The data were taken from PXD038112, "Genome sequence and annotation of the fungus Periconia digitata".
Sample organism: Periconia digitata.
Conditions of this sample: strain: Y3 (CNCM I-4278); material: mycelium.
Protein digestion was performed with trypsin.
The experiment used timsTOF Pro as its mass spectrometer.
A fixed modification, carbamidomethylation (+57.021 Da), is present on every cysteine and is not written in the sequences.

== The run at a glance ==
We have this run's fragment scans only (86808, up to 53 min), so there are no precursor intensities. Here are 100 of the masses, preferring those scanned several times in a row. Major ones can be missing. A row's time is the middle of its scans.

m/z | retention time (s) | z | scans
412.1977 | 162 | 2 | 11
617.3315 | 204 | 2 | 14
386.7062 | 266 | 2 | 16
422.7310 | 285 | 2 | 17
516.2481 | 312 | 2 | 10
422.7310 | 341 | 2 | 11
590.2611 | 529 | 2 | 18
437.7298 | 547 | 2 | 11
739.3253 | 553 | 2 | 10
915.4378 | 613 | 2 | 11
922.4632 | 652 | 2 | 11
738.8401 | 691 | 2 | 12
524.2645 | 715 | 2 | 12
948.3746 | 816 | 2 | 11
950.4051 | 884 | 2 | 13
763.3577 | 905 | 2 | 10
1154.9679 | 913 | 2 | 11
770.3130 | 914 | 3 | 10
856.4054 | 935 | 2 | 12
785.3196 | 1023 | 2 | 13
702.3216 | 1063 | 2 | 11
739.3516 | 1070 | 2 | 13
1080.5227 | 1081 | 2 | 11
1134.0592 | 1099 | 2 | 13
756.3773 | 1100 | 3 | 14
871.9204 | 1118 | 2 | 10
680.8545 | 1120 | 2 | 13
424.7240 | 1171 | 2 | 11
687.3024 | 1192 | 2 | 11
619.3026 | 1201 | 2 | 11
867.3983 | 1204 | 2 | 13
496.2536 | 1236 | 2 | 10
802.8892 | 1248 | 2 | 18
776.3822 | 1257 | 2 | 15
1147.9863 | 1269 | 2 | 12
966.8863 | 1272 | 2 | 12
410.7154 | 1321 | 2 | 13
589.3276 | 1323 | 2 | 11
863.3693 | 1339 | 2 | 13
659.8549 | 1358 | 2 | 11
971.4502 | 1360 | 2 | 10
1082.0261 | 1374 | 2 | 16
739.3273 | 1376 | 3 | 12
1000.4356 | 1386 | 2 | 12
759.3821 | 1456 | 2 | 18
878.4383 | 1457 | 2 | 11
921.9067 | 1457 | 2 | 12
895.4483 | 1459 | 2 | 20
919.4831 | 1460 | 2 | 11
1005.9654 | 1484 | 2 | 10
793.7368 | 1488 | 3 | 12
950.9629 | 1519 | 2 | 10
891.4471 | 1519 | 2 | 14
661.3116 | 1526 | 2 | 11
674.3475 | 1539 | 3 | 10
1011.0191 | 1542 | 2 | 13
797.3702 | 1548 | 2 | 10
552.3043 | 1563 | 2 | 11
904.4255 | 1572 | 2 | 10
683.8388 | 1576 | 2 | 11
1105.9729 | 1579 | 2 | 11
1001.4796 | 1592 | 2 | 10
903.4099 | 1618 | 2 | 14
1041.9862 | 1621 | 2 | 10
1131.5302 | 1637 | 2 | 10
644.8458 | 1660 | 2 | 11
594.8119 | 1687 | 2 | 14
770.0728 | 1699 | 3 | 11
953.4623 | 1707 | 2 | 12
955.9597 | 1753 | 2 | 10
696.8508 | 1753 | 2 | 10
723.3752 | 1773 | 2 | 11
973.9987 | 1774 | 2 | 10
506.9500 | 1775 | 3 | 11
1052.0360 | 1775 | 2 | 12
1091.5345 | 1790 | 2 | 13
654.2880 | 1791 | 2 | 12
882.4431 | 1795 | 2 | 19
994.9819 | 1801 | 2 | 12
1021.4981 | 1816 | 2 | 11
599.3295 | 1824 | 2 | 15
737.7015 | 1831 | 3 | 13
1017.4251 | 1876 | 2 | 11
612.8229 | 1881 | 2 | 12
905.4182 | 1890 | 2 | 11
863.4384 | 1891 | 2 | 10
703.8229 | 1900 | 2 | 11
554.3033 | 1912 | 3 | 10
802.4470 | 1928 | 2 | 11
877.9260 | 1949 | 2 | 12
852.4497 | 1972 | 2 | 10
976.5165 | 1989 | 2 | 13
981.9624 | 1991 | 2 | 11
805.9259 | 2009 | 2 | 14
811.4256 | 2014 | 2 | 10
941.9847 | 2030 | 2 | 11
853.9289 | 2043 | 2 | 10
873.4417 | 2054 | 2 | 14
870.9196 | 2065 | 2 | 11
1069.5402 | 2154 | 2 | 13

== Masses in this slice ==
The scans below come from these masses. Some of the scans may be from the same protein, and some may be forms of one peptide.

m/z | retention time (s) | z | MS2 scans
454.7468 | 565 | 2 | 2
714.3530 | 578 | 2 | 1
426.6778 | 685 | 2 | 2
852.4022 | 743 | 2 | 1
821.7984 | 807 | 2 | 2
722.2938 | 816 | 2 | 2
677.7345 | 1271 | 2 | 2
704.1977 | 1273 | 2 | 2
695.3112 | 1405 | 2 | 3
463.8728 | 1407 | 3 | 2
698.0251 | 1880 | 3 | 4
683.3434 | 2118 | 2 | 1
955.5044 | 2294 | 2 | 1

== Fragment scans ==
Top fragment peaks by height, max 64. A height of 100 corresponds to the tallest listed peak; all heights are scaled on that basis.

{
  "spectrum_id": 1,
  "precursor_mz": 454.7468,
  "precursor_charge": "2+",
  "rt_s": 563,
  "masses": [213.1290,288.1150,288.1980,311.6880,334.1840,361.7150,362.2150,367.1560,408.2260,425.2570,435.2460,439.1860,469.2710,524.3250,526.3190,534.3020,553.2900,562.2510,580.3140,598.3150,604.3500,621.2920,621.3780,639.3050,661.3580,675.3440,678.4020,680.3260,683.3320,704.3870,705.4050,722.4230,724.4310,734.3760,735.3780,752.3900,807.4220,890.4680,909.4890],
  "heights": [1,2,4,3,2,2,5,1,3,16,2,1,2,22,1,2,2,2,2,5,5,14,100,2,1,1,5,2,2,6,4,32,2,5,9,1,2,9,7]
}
Hits: {"GETPVHLR": "99%"}
Fragment assignments: {"288.1980": "y2", "425.2570": "y3", "524.3250": "y4", "621.3780": "y5", "722.4230": "y6", "361.7150": "y6^2", "288.1150": "b3", "621.2920": "b6", "734.3760": "b7", "604.3500": "y5-NH3", "367.1560": "b4-H2O", "334.1840": "PVH internal"}

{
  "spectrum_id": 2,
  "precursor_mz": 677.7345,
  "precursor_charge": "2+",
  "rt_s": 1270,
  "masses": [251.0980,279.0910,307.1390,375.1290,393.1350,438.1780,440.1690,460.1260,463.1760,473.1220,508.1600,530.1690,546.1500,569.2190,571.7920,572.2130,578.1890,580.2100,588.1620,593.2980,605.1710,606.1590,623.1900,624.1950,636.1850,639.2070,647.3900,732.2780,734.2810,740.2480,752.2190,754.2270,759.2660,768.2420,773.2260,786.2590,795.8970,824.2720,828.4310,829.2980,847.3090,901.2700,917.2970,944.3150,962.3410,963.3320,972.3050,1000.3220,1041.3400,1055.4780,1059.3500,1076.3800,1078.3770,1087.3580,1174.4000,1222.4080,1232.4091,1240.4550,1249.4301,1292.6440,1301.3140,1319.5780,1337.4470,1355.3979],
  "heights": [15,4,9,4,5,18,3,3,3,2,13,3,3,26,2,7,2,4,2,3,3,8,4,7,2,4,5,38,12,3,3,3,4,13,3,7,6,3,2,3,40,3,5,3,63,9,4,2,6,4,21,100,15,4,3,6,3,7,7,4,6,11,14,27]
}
Hits: {"DYNDDYMMCK": "99%"}
Fragment assignments: {"307.1390": "y2", "438.1780": "y3", "569.2190": "y4", "732.2780": "y5", "847.3090": "y6", "962.3410": "y7", "1076.3800": "y8", "279.0910": "b2", "393.1350": "b3", "508.1600": "b4", "623.1900": "b5", "786.2590": "b6", "917.2970": "b7", "829.2980": "y6-H2O", "944.3150": "y7-H2O", "1059.3500": "y8-NH3", "530.1690": "y8-NH3^2", "1222.4080": "y9-NH3", "375.1290": "b3-H2O", "605.1710": "b5-H2O", "606.1590": "b5-NH3", "768.2420": "b6-H2O", "251.0980": "a2"}

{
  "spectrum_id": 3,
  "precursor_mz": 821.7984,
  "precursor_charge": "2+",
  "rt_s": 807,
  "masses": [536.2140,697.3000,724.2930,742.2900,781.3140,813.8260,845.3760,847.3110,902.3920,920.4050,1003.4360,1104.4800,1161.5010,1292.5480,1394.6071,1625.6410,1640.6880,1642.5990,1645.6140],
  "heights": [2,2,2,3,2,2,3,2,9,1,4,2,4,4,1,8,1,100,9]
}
Hits: {"CKDYNDDYMMCK": "60%", "another sequence or form": "40%"}
Fragment assignments: {"847.3110": "y6", "1642.5990": "p"}

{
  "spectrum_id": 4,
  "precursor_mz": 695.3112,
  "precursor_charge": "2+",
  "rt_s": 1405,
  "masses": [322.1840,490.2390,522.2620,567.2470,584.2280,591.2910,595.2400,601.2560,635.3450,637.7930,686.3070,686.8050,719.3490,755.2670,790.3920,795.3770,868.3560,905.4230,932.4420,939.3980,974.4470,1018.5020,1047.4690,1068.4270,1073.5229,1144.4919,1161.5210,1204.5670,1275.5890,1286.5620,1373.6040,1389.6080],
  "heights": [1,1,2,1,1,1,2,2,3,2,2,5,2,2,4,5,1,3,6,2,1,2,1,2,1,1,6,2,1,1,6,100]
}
Hits: {"DLNDHCLAEFR": "99%"}
Fragment assignments: {"322.1840": "y2", "522.2620": "y4", "635.3450": "y5", "795.3770": "y6", "932.4420": "y7", "1047.4690": "y8", "1161.5210": "y9", "637.7930": "y10^2", "595.2400": "b5", "755.2670": "b6", "868.3560": "b7", "939.3980": "b8", "1068.4270": "b9", "1144.4919": "y9-NH3", "567.2470": "a5", "686.3070": "p-H2O^2", "686.8050": "p-NH3^2", "1389.6080": "p"}

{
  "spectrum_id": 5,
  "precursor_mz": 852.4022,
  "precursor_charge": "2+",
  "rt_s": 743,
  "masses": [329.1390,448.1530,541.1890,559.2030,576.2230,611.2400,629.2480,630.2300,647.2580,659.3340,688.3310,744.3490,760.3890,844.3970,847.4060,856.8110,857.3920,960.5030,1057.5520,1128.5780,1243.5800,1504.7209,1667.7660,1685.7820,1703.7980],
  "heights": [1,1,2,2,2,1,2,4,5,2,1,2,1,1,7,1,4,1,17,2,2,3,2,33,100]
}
Hits: {"QASSSDAPISTEAQSPK": "90%"}
Fragment assignments: {"659.3340": "y6", "760.3890": "y7", "847.4060": "y8", "960.5030": "y9", "1057.5520": "y10", "1128.5780": "y11", "1504.7209": "y15", "576.2230": "b6", "647.2580": "b7", "857.3920": "b9", "744.3490": "y15-NH3^2", "559.2030": "b6-NH3", "629.2480": "b7-H2O", "630.2300": "b7-NH3", "1703.7980": "p"}

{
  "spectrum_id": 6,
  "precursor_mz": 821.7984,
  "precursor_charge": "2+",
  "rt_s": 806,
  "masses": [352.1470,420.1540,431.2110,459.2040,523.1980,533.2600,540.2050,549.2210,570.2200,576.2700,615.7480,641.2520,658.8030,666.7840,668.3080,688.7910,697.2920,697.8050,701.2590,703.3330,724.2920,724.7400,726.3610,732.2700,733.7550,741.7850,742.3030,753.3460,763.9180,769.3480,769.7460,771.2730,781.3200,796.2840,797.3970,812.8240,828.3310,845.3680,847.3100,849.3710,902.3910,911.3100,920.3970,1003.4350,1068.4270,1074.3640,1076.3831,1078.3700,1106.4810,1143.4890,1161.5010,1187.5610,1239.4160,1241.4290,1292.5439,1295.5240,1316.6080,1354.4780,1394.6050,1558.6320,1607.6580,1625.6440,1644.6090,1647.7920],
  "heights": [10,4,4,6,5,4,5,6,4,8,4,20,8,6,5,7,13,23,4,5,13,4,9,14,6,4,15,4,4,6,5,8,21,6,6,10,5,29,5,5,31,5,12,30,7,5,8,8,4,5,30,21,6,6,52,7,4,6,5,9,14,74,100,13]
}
Against scan 2, the neutral mass is about 288.13 Da heavier. Shared peaks include scan 2's y5, y6 and y8. Shifted by that mass: scan 2's b4 to 796.2840 (b6 here), b5 to 911.3100 (b7 here), b6 to 1074.3640 (b8 here).
Hits: {"CKDYNDDYMMCK": "90%"}
Fragment assignments: {"732.2700": "y5", "847.3100": "y6", "1076.3831": "y8", "1354.4780": "y10", "741.7850": "y11^2", "796.2840": "b6", "911.3100": "b7", "1074.3640": "b8", "549.2210": "b4-H2O"}

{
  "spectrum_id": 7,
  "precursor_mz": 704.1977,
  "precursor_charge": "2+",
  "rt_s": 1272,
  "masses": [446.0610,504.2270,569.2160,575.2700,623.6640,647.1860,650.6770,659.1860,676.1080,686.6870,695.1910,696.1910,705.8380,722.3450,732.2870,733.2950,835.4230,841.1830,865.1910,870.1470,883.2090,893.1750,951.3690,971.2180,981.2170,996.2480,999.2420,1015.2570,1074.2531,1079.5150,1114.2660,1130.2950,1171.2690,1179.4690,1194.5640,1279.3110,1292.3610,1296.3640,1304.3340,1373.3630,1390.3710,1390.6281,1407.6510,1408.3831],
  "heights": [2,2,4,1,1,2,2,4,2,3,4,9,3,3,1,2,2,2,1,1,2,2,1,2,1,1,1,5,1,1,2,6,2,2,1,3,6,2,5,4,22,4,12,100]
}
Hits: {"DYNDDYMMCK with an iron(III) ion in place of three protons (+52.911 Da) (unlocalised)": "40%", "another sequence or form": "60%"}
Fragment assignments: {"569.2160": "y4", "732.2870": "y5", "1015.2570": "y7", "1292.3610": "y9", "676.1080": "b5", "695.1910": "p-H2O^2"}

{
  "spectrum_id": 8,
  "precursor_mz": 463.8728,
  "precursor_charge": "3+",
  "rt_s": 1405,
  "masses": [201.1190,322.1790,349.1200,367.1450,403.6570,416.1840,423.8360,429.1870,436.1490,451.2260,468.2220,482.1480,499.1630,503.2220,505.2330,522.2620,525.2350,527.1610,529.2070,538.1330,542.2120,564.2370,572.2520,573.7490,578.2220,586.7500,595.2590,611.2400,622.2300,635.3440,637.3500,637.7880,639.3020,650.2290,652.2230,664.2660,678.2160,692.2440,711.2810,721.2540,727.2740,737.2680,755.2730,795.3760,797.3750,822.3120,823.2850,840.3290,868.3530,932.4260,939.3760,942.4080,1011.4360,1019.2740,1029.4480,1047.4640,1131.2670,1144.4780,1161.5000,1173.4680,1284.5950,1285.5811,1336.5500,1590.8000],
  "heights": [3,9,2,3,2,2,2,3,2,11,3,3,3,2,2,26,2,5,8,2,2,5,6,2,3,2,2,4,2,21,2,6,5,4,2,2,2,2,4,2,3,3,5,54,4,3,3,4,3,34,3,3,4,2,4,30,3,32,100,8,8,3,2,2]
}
Same neutral mass as scan 4, in a different charge state and at about the same time. Recurring here: scan 4's b7, y4, y5, y6, y7, y8, y9 and y10^2.
Hits: {"DLNDHCLAEFR": "99%"}
Fragment assignments: {"451.2260": "y3", "522.2620": "y4", "635.3440": "y5", "795.3760": "y6", "932.4260": "y7", "1047.4640": "y8", "1161.5000": "y9", "637.7880": "y10^2", "755.2730": "b6", "868.3530": "b7", "505.2330": "y4-NH3", "1029.4480": "y8-H2O", "1144.4780": "y9-NH3", "572.2520": "y9-H2O^2", "578.2220": "b5-NH3", "737.2680": "b6-H2O", "201.1190": "a2", "727.2740": "a6", "527.1610": "NDHC internal"}

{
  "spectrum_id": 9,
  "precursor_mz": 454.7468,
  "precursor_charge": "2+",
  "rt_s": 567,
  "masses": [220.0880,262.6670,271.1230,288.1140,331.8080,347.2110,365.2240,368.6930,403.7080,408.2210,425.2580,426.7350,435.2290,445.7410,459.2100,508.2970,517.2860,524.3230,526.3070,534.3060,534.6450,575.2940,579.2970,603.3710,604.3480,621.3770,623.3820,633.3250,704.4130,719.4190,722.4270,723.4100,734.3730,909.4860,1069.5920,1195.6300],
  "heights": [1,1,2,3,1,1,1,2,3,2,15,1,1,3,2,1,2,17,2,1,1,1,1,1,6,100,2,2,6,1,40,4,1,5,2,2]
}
The same precursor as scan 1 and at about the same time. Recurring here: that scan's b3, b7, y3, y4, y5 and y6.
Hits: {"GETPVHLR": "99%"}
Fragment assignments: {"425.2580": "y3", "524.3230": "y4", "262.6670": "y4^2", "621.3770": "y5", "722.4270": "y6", "288.1140": "b3", "734.3730": "b7", "604.3480": "y5-NH3", "704.4130": "y6-H2O", "445.7410": "p-H2O^2", "435.2290": "TPVH internal"}

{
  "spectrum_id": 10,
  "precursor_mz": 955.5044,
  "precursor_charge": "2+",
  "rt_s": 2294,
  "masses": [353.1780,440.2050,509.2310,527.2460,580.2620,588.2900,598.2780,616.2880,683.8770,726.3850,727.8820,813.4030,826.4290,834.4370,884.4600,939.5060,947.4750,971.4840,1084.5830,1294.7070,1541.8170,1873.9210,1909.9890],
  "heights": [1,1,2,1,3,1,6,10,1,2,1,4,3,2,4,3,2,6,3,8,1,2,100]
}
Hits: {"ELGASSAPLLSASYFIGAR": "90%"}
Fragment assignments: {"726.3850": "y6", "884.4600": "y8", "971.4840": "y9", "1084.5830": "y10", "1294.7070": "y12", "834.4370": "y17^2", "616.2880": "b7", "826.4290": "b9", "939.5060": "b10", "353.1780": "b4-H2O", "440.2050": "b5-H2O", "527.2460": "b6-H2O", "598.2780": "b7-H2O", "1909.9890": "p"}

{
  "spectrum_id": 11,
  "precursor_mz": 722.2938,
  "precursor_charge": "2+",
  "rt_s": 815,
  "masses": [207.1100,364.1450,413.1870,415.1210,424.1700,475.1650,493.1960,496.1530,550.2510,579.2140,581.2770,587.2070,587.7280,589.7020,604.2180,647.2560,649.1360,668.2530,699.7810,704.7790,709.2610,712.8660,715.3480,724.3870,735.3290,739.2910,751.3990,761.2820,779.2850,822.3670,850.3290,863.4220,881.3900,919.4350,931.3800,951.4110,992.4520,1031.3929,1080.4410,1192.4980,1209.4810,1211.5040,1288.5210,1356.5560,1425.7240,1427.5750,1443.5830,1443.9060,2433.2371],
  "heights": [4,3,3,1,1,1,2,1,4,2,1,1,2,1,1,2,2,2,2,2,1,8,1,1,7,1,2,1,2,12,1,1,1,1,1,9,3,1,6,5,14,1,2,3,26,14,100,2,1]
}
Hits: {"FSEEEMLCERN": "75%", "another sequence or form": "25%"}
Fragment assignments: {"822.3670": "y6", "951.4110": "y7", "1080.4410": "y8", "1209.4810": "y9", "364.1450": "b3", "493.1960": "b4", "604.2180": "b5-H2O", "647.2560": "b10-H2O^2", "207.1100": "a2", "1443.5830": "p"}

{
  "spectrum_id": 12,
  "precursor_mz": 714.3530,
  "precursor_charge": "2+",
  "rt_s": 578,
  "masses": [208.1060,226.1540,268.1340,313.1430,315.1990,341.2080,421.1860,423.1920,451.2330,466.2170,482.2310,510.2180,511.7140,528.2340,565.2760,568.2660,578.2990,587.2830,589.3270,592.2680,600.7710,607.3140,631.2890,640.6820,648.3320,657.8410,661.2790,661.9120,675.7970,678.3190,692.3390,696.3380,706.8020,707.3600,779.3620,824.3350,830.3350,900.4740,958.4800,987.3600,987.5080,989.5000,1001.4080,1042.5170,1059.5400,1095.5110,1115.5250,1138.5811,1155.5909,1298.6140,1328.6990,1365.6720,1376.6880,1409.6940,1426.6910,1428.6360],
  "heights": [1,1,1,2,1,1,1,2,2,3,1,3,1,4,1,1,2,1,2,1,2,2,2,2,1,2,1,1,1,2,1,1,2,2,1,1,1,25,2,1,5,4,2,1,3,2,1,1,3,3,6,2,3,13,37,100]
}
Hits: {"GGTGPASPATSQTPAK": "90%"}
Fragment assignments: {"315.1990": "y3", "900.4740": "y9", "987.5080": "y10", "1155.5909": "y12", "578.2990": "y12^2", "528.2340": "b7", "696.3380": "b9", "1138.5811": "y12-NH3", "648.3320": "y14-H2O^2", "423.1920": "b6-H2O", "510.2180": "b7-H2O", "678.3190": "b9-H2O", "779.3620": "b10-H2O", "1095.5110": "b13-H2O"}

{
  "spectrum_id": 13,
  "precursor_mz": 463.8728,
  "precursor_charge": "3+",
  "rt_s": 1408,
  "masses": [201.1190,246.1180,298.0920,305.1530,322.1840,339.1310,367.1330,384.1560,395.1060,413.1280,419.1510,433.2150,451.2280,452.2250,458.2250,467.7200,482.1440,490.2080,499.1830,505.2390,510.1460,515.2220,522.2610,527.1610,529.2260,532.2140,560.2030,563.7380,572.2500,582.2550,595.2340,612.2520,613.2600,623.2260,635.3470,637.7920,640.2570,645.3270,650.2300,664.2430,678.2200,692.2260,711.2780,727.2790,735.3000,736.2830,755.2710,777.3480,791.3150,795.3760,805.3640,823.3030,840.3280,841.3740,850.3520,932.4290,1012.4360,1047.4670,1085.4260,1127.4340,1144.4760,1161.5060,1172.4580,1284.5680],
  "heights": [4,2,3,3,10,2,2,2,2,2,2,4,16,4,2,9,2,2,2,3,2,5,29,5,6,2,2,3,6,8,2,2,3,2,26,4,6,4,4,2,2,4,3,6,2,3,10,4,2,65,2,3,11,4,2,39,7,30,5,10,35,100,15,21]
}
Same precursor as scan 8 and at about the same time. The peaks in common include scan 8's y3, y4, y5, y6, y7, y8, y9 and y10^2.
Hits: {"DLNDHCLAEFR": "99%"}
Fragment assignments: {"322.1840": "y2", "451.2280": "y3", "522.2610": "y4", "635.3470": "y5", "795.3760": "y6", "932.4290": "y7", "1047.4670": "y8", "1161.5060": "y9", "637.7920": "y10^2", "595.2340": "b5", "755.2710": "b6", "305.1530": "y2-NH3", "433.2150": "y3-H2O", "505.2390": "y4-NH3", "515.2220": "y8-H2O^2", "1144.4760": "y9-NH3", "572.2500": "y9-H2O^2", "850.3520": "b7-H2O", "201.1190": "a2", "727.2790": "a6", "298.0920": "HC internal", "367.1330": "NDH internal", "527.1610": "NDHC internal"}

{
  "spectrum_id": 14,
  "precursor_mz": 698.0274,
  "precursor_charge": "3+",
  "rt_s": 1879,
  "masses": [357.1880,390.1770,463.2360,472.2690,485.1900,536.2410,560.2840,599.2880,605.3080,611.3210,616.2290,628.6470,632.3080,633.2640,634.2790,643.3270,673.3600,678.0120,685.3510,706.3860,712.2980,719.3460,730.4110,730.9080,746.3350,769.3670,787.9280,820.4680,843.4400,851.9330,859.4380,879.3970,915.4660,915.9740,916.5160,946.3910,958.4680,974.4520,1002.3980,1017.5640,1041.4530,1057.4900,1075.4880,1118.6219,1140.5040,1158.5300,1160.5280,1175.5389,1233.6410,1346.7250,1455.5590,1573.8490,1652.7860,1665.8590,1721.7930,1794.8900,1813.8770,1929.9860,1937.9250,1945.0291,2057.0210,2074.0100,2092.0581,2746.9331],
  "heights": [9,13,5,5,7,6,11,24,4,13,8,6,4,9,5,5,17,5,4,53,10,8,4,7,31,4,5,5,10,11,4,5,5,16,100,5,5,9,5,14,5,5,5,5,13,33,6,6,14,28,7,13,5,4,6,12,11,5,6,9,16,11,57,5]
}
Hits: {"FNQENLIDTTPLPDHIPK": "99%"}
Fragment assignments: {"706.3860": "y6", "916.5160": "y8", "1017.5640": "y9", "1118.6219": "y10", "1233.6410": "y11", "1346.7250": "y12", "730.4110": "y13^2", "1573.8490": "y14", "915.9740": "y16^2", "1945.0291": "y17", "390.1770": "b3", "633.2640": "b5", "746.3350": "b6", "859.4380": "b7", "974.4520": "b8", "1075.4880": "b9", "843.4400": "y15-NH3^2", "616.2290": "b5-NH3", "1057.4900": "b9-H2O", "1158.5300": "b10-H2O", "2092.0581": "p", "560.2840": "PLPDH internal", "673.3600": "PLPDHI internal", "730.9080": "y13^2 iso1"}

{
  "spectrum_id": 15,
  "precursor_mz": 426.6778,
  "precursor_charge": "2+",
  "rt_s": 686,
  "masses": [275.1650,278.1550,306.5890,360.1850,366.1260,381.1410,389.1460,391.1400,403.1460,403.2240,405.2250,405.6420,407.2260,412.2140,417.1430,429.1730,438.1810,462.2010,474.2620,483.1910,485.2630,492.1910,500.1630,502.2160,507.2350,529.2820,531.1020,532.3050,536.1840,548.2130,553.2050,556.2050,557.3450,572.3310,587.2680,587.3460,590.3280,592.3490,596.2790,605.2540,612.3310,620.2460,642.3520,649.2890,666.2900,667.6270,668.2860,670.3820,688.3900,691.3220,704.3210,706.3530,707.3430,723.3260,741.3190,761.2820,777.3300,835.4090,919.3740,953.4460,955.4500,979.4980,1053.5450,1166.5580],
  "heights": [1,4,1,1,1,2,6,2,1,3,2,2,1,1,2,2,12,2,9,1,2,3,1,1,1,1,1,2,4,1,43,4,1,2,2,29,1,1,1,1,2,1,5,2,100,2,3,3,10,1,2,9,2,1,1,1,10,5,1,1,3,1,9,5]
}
Hits: {"GELDCMK": "60%", "another sequence or form": "40%"}
Fragment assignments: {"278.1550": "y2", "438.1810": "y3", "553.2050": "y4", "666.2900": "y5", "536.1840": "y4-NH3", "777.3300": "y6-H2O", "389.1460": "LDC internal"}

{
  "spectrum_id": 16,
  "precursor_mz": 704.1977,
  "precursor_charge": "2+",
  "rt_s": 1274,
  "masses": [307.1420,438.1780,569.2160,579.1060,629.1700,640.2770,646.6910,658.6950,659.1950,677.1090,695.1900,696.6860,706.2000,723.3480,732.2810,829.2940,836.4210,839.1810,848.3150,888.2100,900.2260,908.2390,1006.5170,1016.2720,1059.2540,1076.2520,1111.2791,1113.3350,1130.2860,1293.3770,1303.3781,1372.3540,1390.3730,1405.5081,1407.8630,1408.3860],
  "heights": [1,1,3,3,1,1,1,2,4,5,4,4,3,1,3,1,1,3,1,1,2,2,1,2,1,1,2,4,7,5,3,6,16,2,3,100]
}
Hits: {"DYNDDYMMCK with an iron(III) ion in place of three protons (+52.911 Da); the site is not settled": "40%", "another sequence or form": "60%"}
Fragment assignments: {"307.1420": "y2", "438.1780": "y3", "569.2160": "y4", "732.2810": "y5", "900.2260": "y6", "646.6910": "y9^2", "839.1810": "b6", "1111.2791": "y8-H2O", "695.1900": "p-H2O^2"}

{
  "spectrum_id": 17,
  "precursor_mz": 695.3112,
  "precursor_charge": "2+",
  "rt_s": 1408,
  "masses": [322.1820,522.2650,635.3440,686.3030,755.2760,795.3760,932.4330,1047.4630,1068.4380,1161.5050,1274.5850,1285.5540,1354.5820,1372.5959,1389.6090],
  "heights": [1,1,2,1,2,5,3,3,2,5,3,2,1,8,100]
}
Same precursor as scan 4 and at about the same time. Shared peaks include that scan's b9, y2, y4, y5, y6, y7, y8 and y9.
Hits: {"DLNDHCLAEFR": "99%"}
Fragment assignments: {"322.1820": "y2", "522.2650": "y4", "635.3440": "y5", "795.3760": "y6", "932.4330": "y7", "1047.4630": "y8", "1161.5050": "y9", "1274.5850": "y10", "755.2760": "b6", "1068.4380": "b9", "686.3030": "p-H2O^2", "1389.6090": "p"}

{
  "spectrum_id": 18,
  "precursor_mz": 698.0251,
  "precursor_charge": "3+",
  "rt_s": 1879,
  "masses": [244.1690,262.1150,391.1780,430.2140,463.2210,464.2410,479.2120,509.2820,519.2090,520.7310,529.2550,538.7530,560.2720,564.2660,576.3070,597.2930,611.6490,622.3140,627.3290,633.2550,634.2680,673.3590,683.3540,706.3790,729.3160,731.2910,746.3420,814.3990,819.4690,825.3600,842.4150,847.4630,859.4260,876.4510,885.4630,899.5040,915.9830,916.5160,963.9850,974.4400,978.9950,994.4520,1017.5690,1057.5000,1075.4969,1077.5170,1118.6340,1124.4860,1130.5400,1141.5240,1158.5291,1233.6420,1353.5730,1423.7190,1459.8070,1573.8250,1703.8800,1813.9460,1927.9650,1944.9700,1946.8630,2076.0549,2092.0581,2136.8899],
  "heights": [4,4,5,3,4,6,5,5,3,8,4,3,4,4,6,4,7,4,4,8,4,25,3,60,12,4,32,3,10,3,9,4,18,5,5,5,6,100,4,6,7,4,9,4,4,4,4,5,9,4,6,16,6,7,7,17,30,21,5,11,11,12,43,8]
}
Same precursor as scan 14 and at about the same time. Recurring here: scan 14's b9, y6, y8, y9, y10, y11, y14 and y16^2.
Hits: {"FNQENLIDTTPLPDHIPK": "99%"}
Fragment assignments: {"244.1690": "y2", "706.3790": "y6", "819.4690": "y7", "916.5160": "y8", "1017.5690": "y9", "509.2820": "y9^2", "1118.6340": "y10", "1233.6420": "y11", "1459.8070": "y13", "1573.8250": "y14", "915.9830": "y16^2", "1944.9700": "y17", "262.1150": "b2", "519.2090": "b4", "633.2550": "b5", "746.3420": "b6", "859.4260": "b7", "974.4400": "b8", "1075.4969": "b9", "899.5040": "y8-NH3", "1813.9460": "y16-NH3", "963.9850": "y17-H2O^2", "729.3160": "b6-NH3", "842.4150": "b7-NH3", "1057.5000": "b9-H2O", "1158.5291": "b10-H2O", "1927.9650": "b17-H2O", "2092.0581": "p", "673.3590": "PLPDHI internal"}

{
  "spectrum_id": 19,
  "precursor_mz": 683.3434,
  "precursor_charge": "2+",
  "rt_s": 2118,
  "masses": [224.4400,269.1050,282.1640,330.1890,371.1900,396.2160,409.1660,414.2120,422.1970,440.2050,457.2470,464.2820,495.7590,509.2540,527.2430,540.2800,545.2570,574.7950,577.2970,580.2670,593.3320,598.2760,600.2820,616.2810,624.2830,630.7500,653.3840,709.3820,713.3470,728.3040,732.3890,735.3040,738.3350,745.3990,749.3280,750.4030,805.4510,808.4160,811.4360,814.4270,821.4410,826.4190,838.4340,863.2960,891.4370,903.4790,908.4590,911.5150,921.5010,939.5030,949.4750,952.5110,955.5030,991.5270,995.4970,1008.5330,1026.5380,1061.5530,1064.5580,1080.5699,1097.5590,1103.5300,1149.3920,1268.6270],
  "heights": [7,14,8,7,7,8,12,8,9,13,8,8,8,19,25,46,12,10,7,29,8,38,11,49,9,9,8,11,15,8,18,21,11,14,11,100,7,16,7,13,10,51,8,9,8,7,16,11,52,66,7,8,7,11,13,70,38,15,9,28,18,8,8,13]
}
Against scan 10, this peptide measures about 544.32 Da lighter. Recurring here: that scan's b7, b9 and b10. Moved by the same mass: scan 10's y12 to 750.4030 (y7 here).
Hits: {"ELGASSAPLLSASY": "99%"}
Fragment assignments: {"750.4030": "y7", "821.4410": "y8", "908.4590": "y9", "995.4970": "y10", "371.1900": "b4", "545.2570": "b6", "616.2810": "b7", "713.3470": "b8", "826.4190": "b9", "939.5030": "b10", "1026.5380": "b11", "1097.5590": "b12", "409.1660": "y4-H2O", "732.3890": "y7-H2O", "440.2050": "b5-H2O", "527.2430": "b6-H2O", "598.2760": "b7-H2O", "808.4160": "b9-H2O", "921.5010": "b10-H2O", "1008.5330": "b11-H2O", "911.5150": "a10"}

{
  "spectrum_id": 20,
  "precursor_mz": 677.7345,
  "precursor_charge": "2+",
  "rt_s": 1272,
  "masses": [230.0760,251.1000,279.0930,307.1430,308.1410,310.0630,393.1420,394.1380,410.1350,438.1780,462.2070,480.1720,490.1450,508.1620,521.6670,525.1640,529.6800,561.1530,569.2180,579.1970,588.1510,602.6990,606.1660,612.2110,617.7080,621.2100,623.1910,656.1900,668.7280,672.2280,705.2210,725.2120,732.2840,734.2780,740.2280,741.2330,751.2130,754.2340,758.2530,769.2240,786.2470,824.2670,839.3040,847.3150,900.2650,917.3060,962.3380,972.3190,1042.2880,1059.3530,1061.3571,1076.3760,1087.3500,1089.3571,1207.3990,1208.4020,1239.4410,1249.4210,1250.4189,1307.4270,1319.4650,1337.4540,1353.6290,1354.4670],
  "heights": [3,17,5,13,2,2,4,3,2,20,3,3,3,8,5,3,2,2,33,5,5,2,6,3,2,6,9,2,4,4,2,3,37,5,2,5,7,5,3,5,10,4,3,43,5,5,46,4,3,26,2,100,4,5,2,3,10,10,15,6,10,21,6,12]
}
Same precursor as scan 2 and at about the same time. Recurring here: scan 2's b7, y2, y3, y4, y5, y6, y7 and y8.
Hits: {"DYNDDYMMCK": "99%"}
Fragment assignments: {"307.1430": "y2", "438.1780": "y3", "569.2180": "y4", "732.2840": "y5", "847.3150": "y6", "962.3380": "y7", "1076.3760": "y8", "1239.4410": "y9", "279.0930": "b2", "393.1420": "b3", "508.1620": "b4", "623.1910": "b5", "786.2470": "b6", "917.3060": "b7", "1059.3530": "y8-NH3", "529.6800": "y8-H2O^2", "490.1450": "b4-H2O", "606.1660": "b5-NH3", "769.2240": "b6-NH3", "900.2650": "b7-NH3", "251.1000": "a2", "480.1720": "a4", "668.7280": "p-H2O^2", "1354.4670": "p", "230.0760": "ND internal", "410.1350": "DYM internal", "525.1640": "DDYM internal"}

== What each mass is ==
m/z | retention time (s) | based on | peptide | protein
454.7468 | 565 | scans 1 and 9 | GETPVHLR | CHCH domain-containing protein (A0A9W4XGL2)
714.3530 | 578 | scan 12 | GGTGPASPATSQTPAK | Ubiquitin carboxyl-terminal hydrolase (A0A9W4XH89)
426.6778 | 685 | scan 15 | GELDCMK (uncertain) | CHCH domain-containing protein (A0A9W4XGL2), if the peptide is right
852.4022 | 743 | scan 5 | QASSSDAPISTEAQSPK | Ubiquitin carboxyl-terminal hydrolase (A0A9W4XH89)
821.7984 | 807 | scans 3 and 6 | CKDYNDDYMMCK | CHCH domain-containing protein (A0A9W4XGL2)
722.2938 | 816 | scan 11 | FSEEEMLCERN (uncertain) | Ubiquitin carboxyl-terminal hydrolase (A0A9W4XH89), if the peptide is right
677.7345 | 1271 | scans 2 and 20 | DYNDDYMMCK | CHCH domain-containing protein (A0A9W4XGL2)
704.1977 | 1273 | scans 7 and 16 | DYNDDYMMCK and an iron(III) ion in place of three protons (+52.911 Da), position not fixed by the fragments (only a guess) | CHCH domain-containing protein (A0A9W4XGL2), if the peptide is right
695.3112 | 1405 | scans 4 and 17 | DLNDHCLAEFR | CHCH domain-containing protein (A0A9W4XGL2)
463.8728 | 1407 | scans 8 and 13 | DLNDHCLAEFR | CHCH domain-containing protein (A0A9W4XGL2)
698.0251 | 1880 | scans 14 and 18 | FNQENLIDTTPLPDHIPK | CHCH domain-containing protein (A0A9W4XGL2)
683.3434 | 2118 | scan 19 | ELGASSAPLLSASY | CHCH domain-containing protein (A0A9W4XGL2)
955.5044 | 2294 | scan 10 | ELGASSAPLLSASYFIGAR | CHCH domain-containing protein (A0A9W4XGL2)

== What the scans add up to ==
- Scans 1, 2, 4, 6, 8, 9, 10, 13, 14, 17, 18, 19 and 20: 7 peptides of CHCH domain-containing protein (PDIGIT_LOCUS4181, A0A9W4XGL2). These scans cover residues 39-56, 59-89, 117-127 and 170-177 of its 185 residues. Scans 3, 7, 15 and 16 may belong here too.
- Scans 5 and 12: 2 peptides of Ubiquitin carboxyl-terminal hydrolase (PDIGIT_LOCUS4622, A0A9W4XH89). These scans cover residues 10-25 and 507-523 of its 784 residues. Scan 11 may belong here too.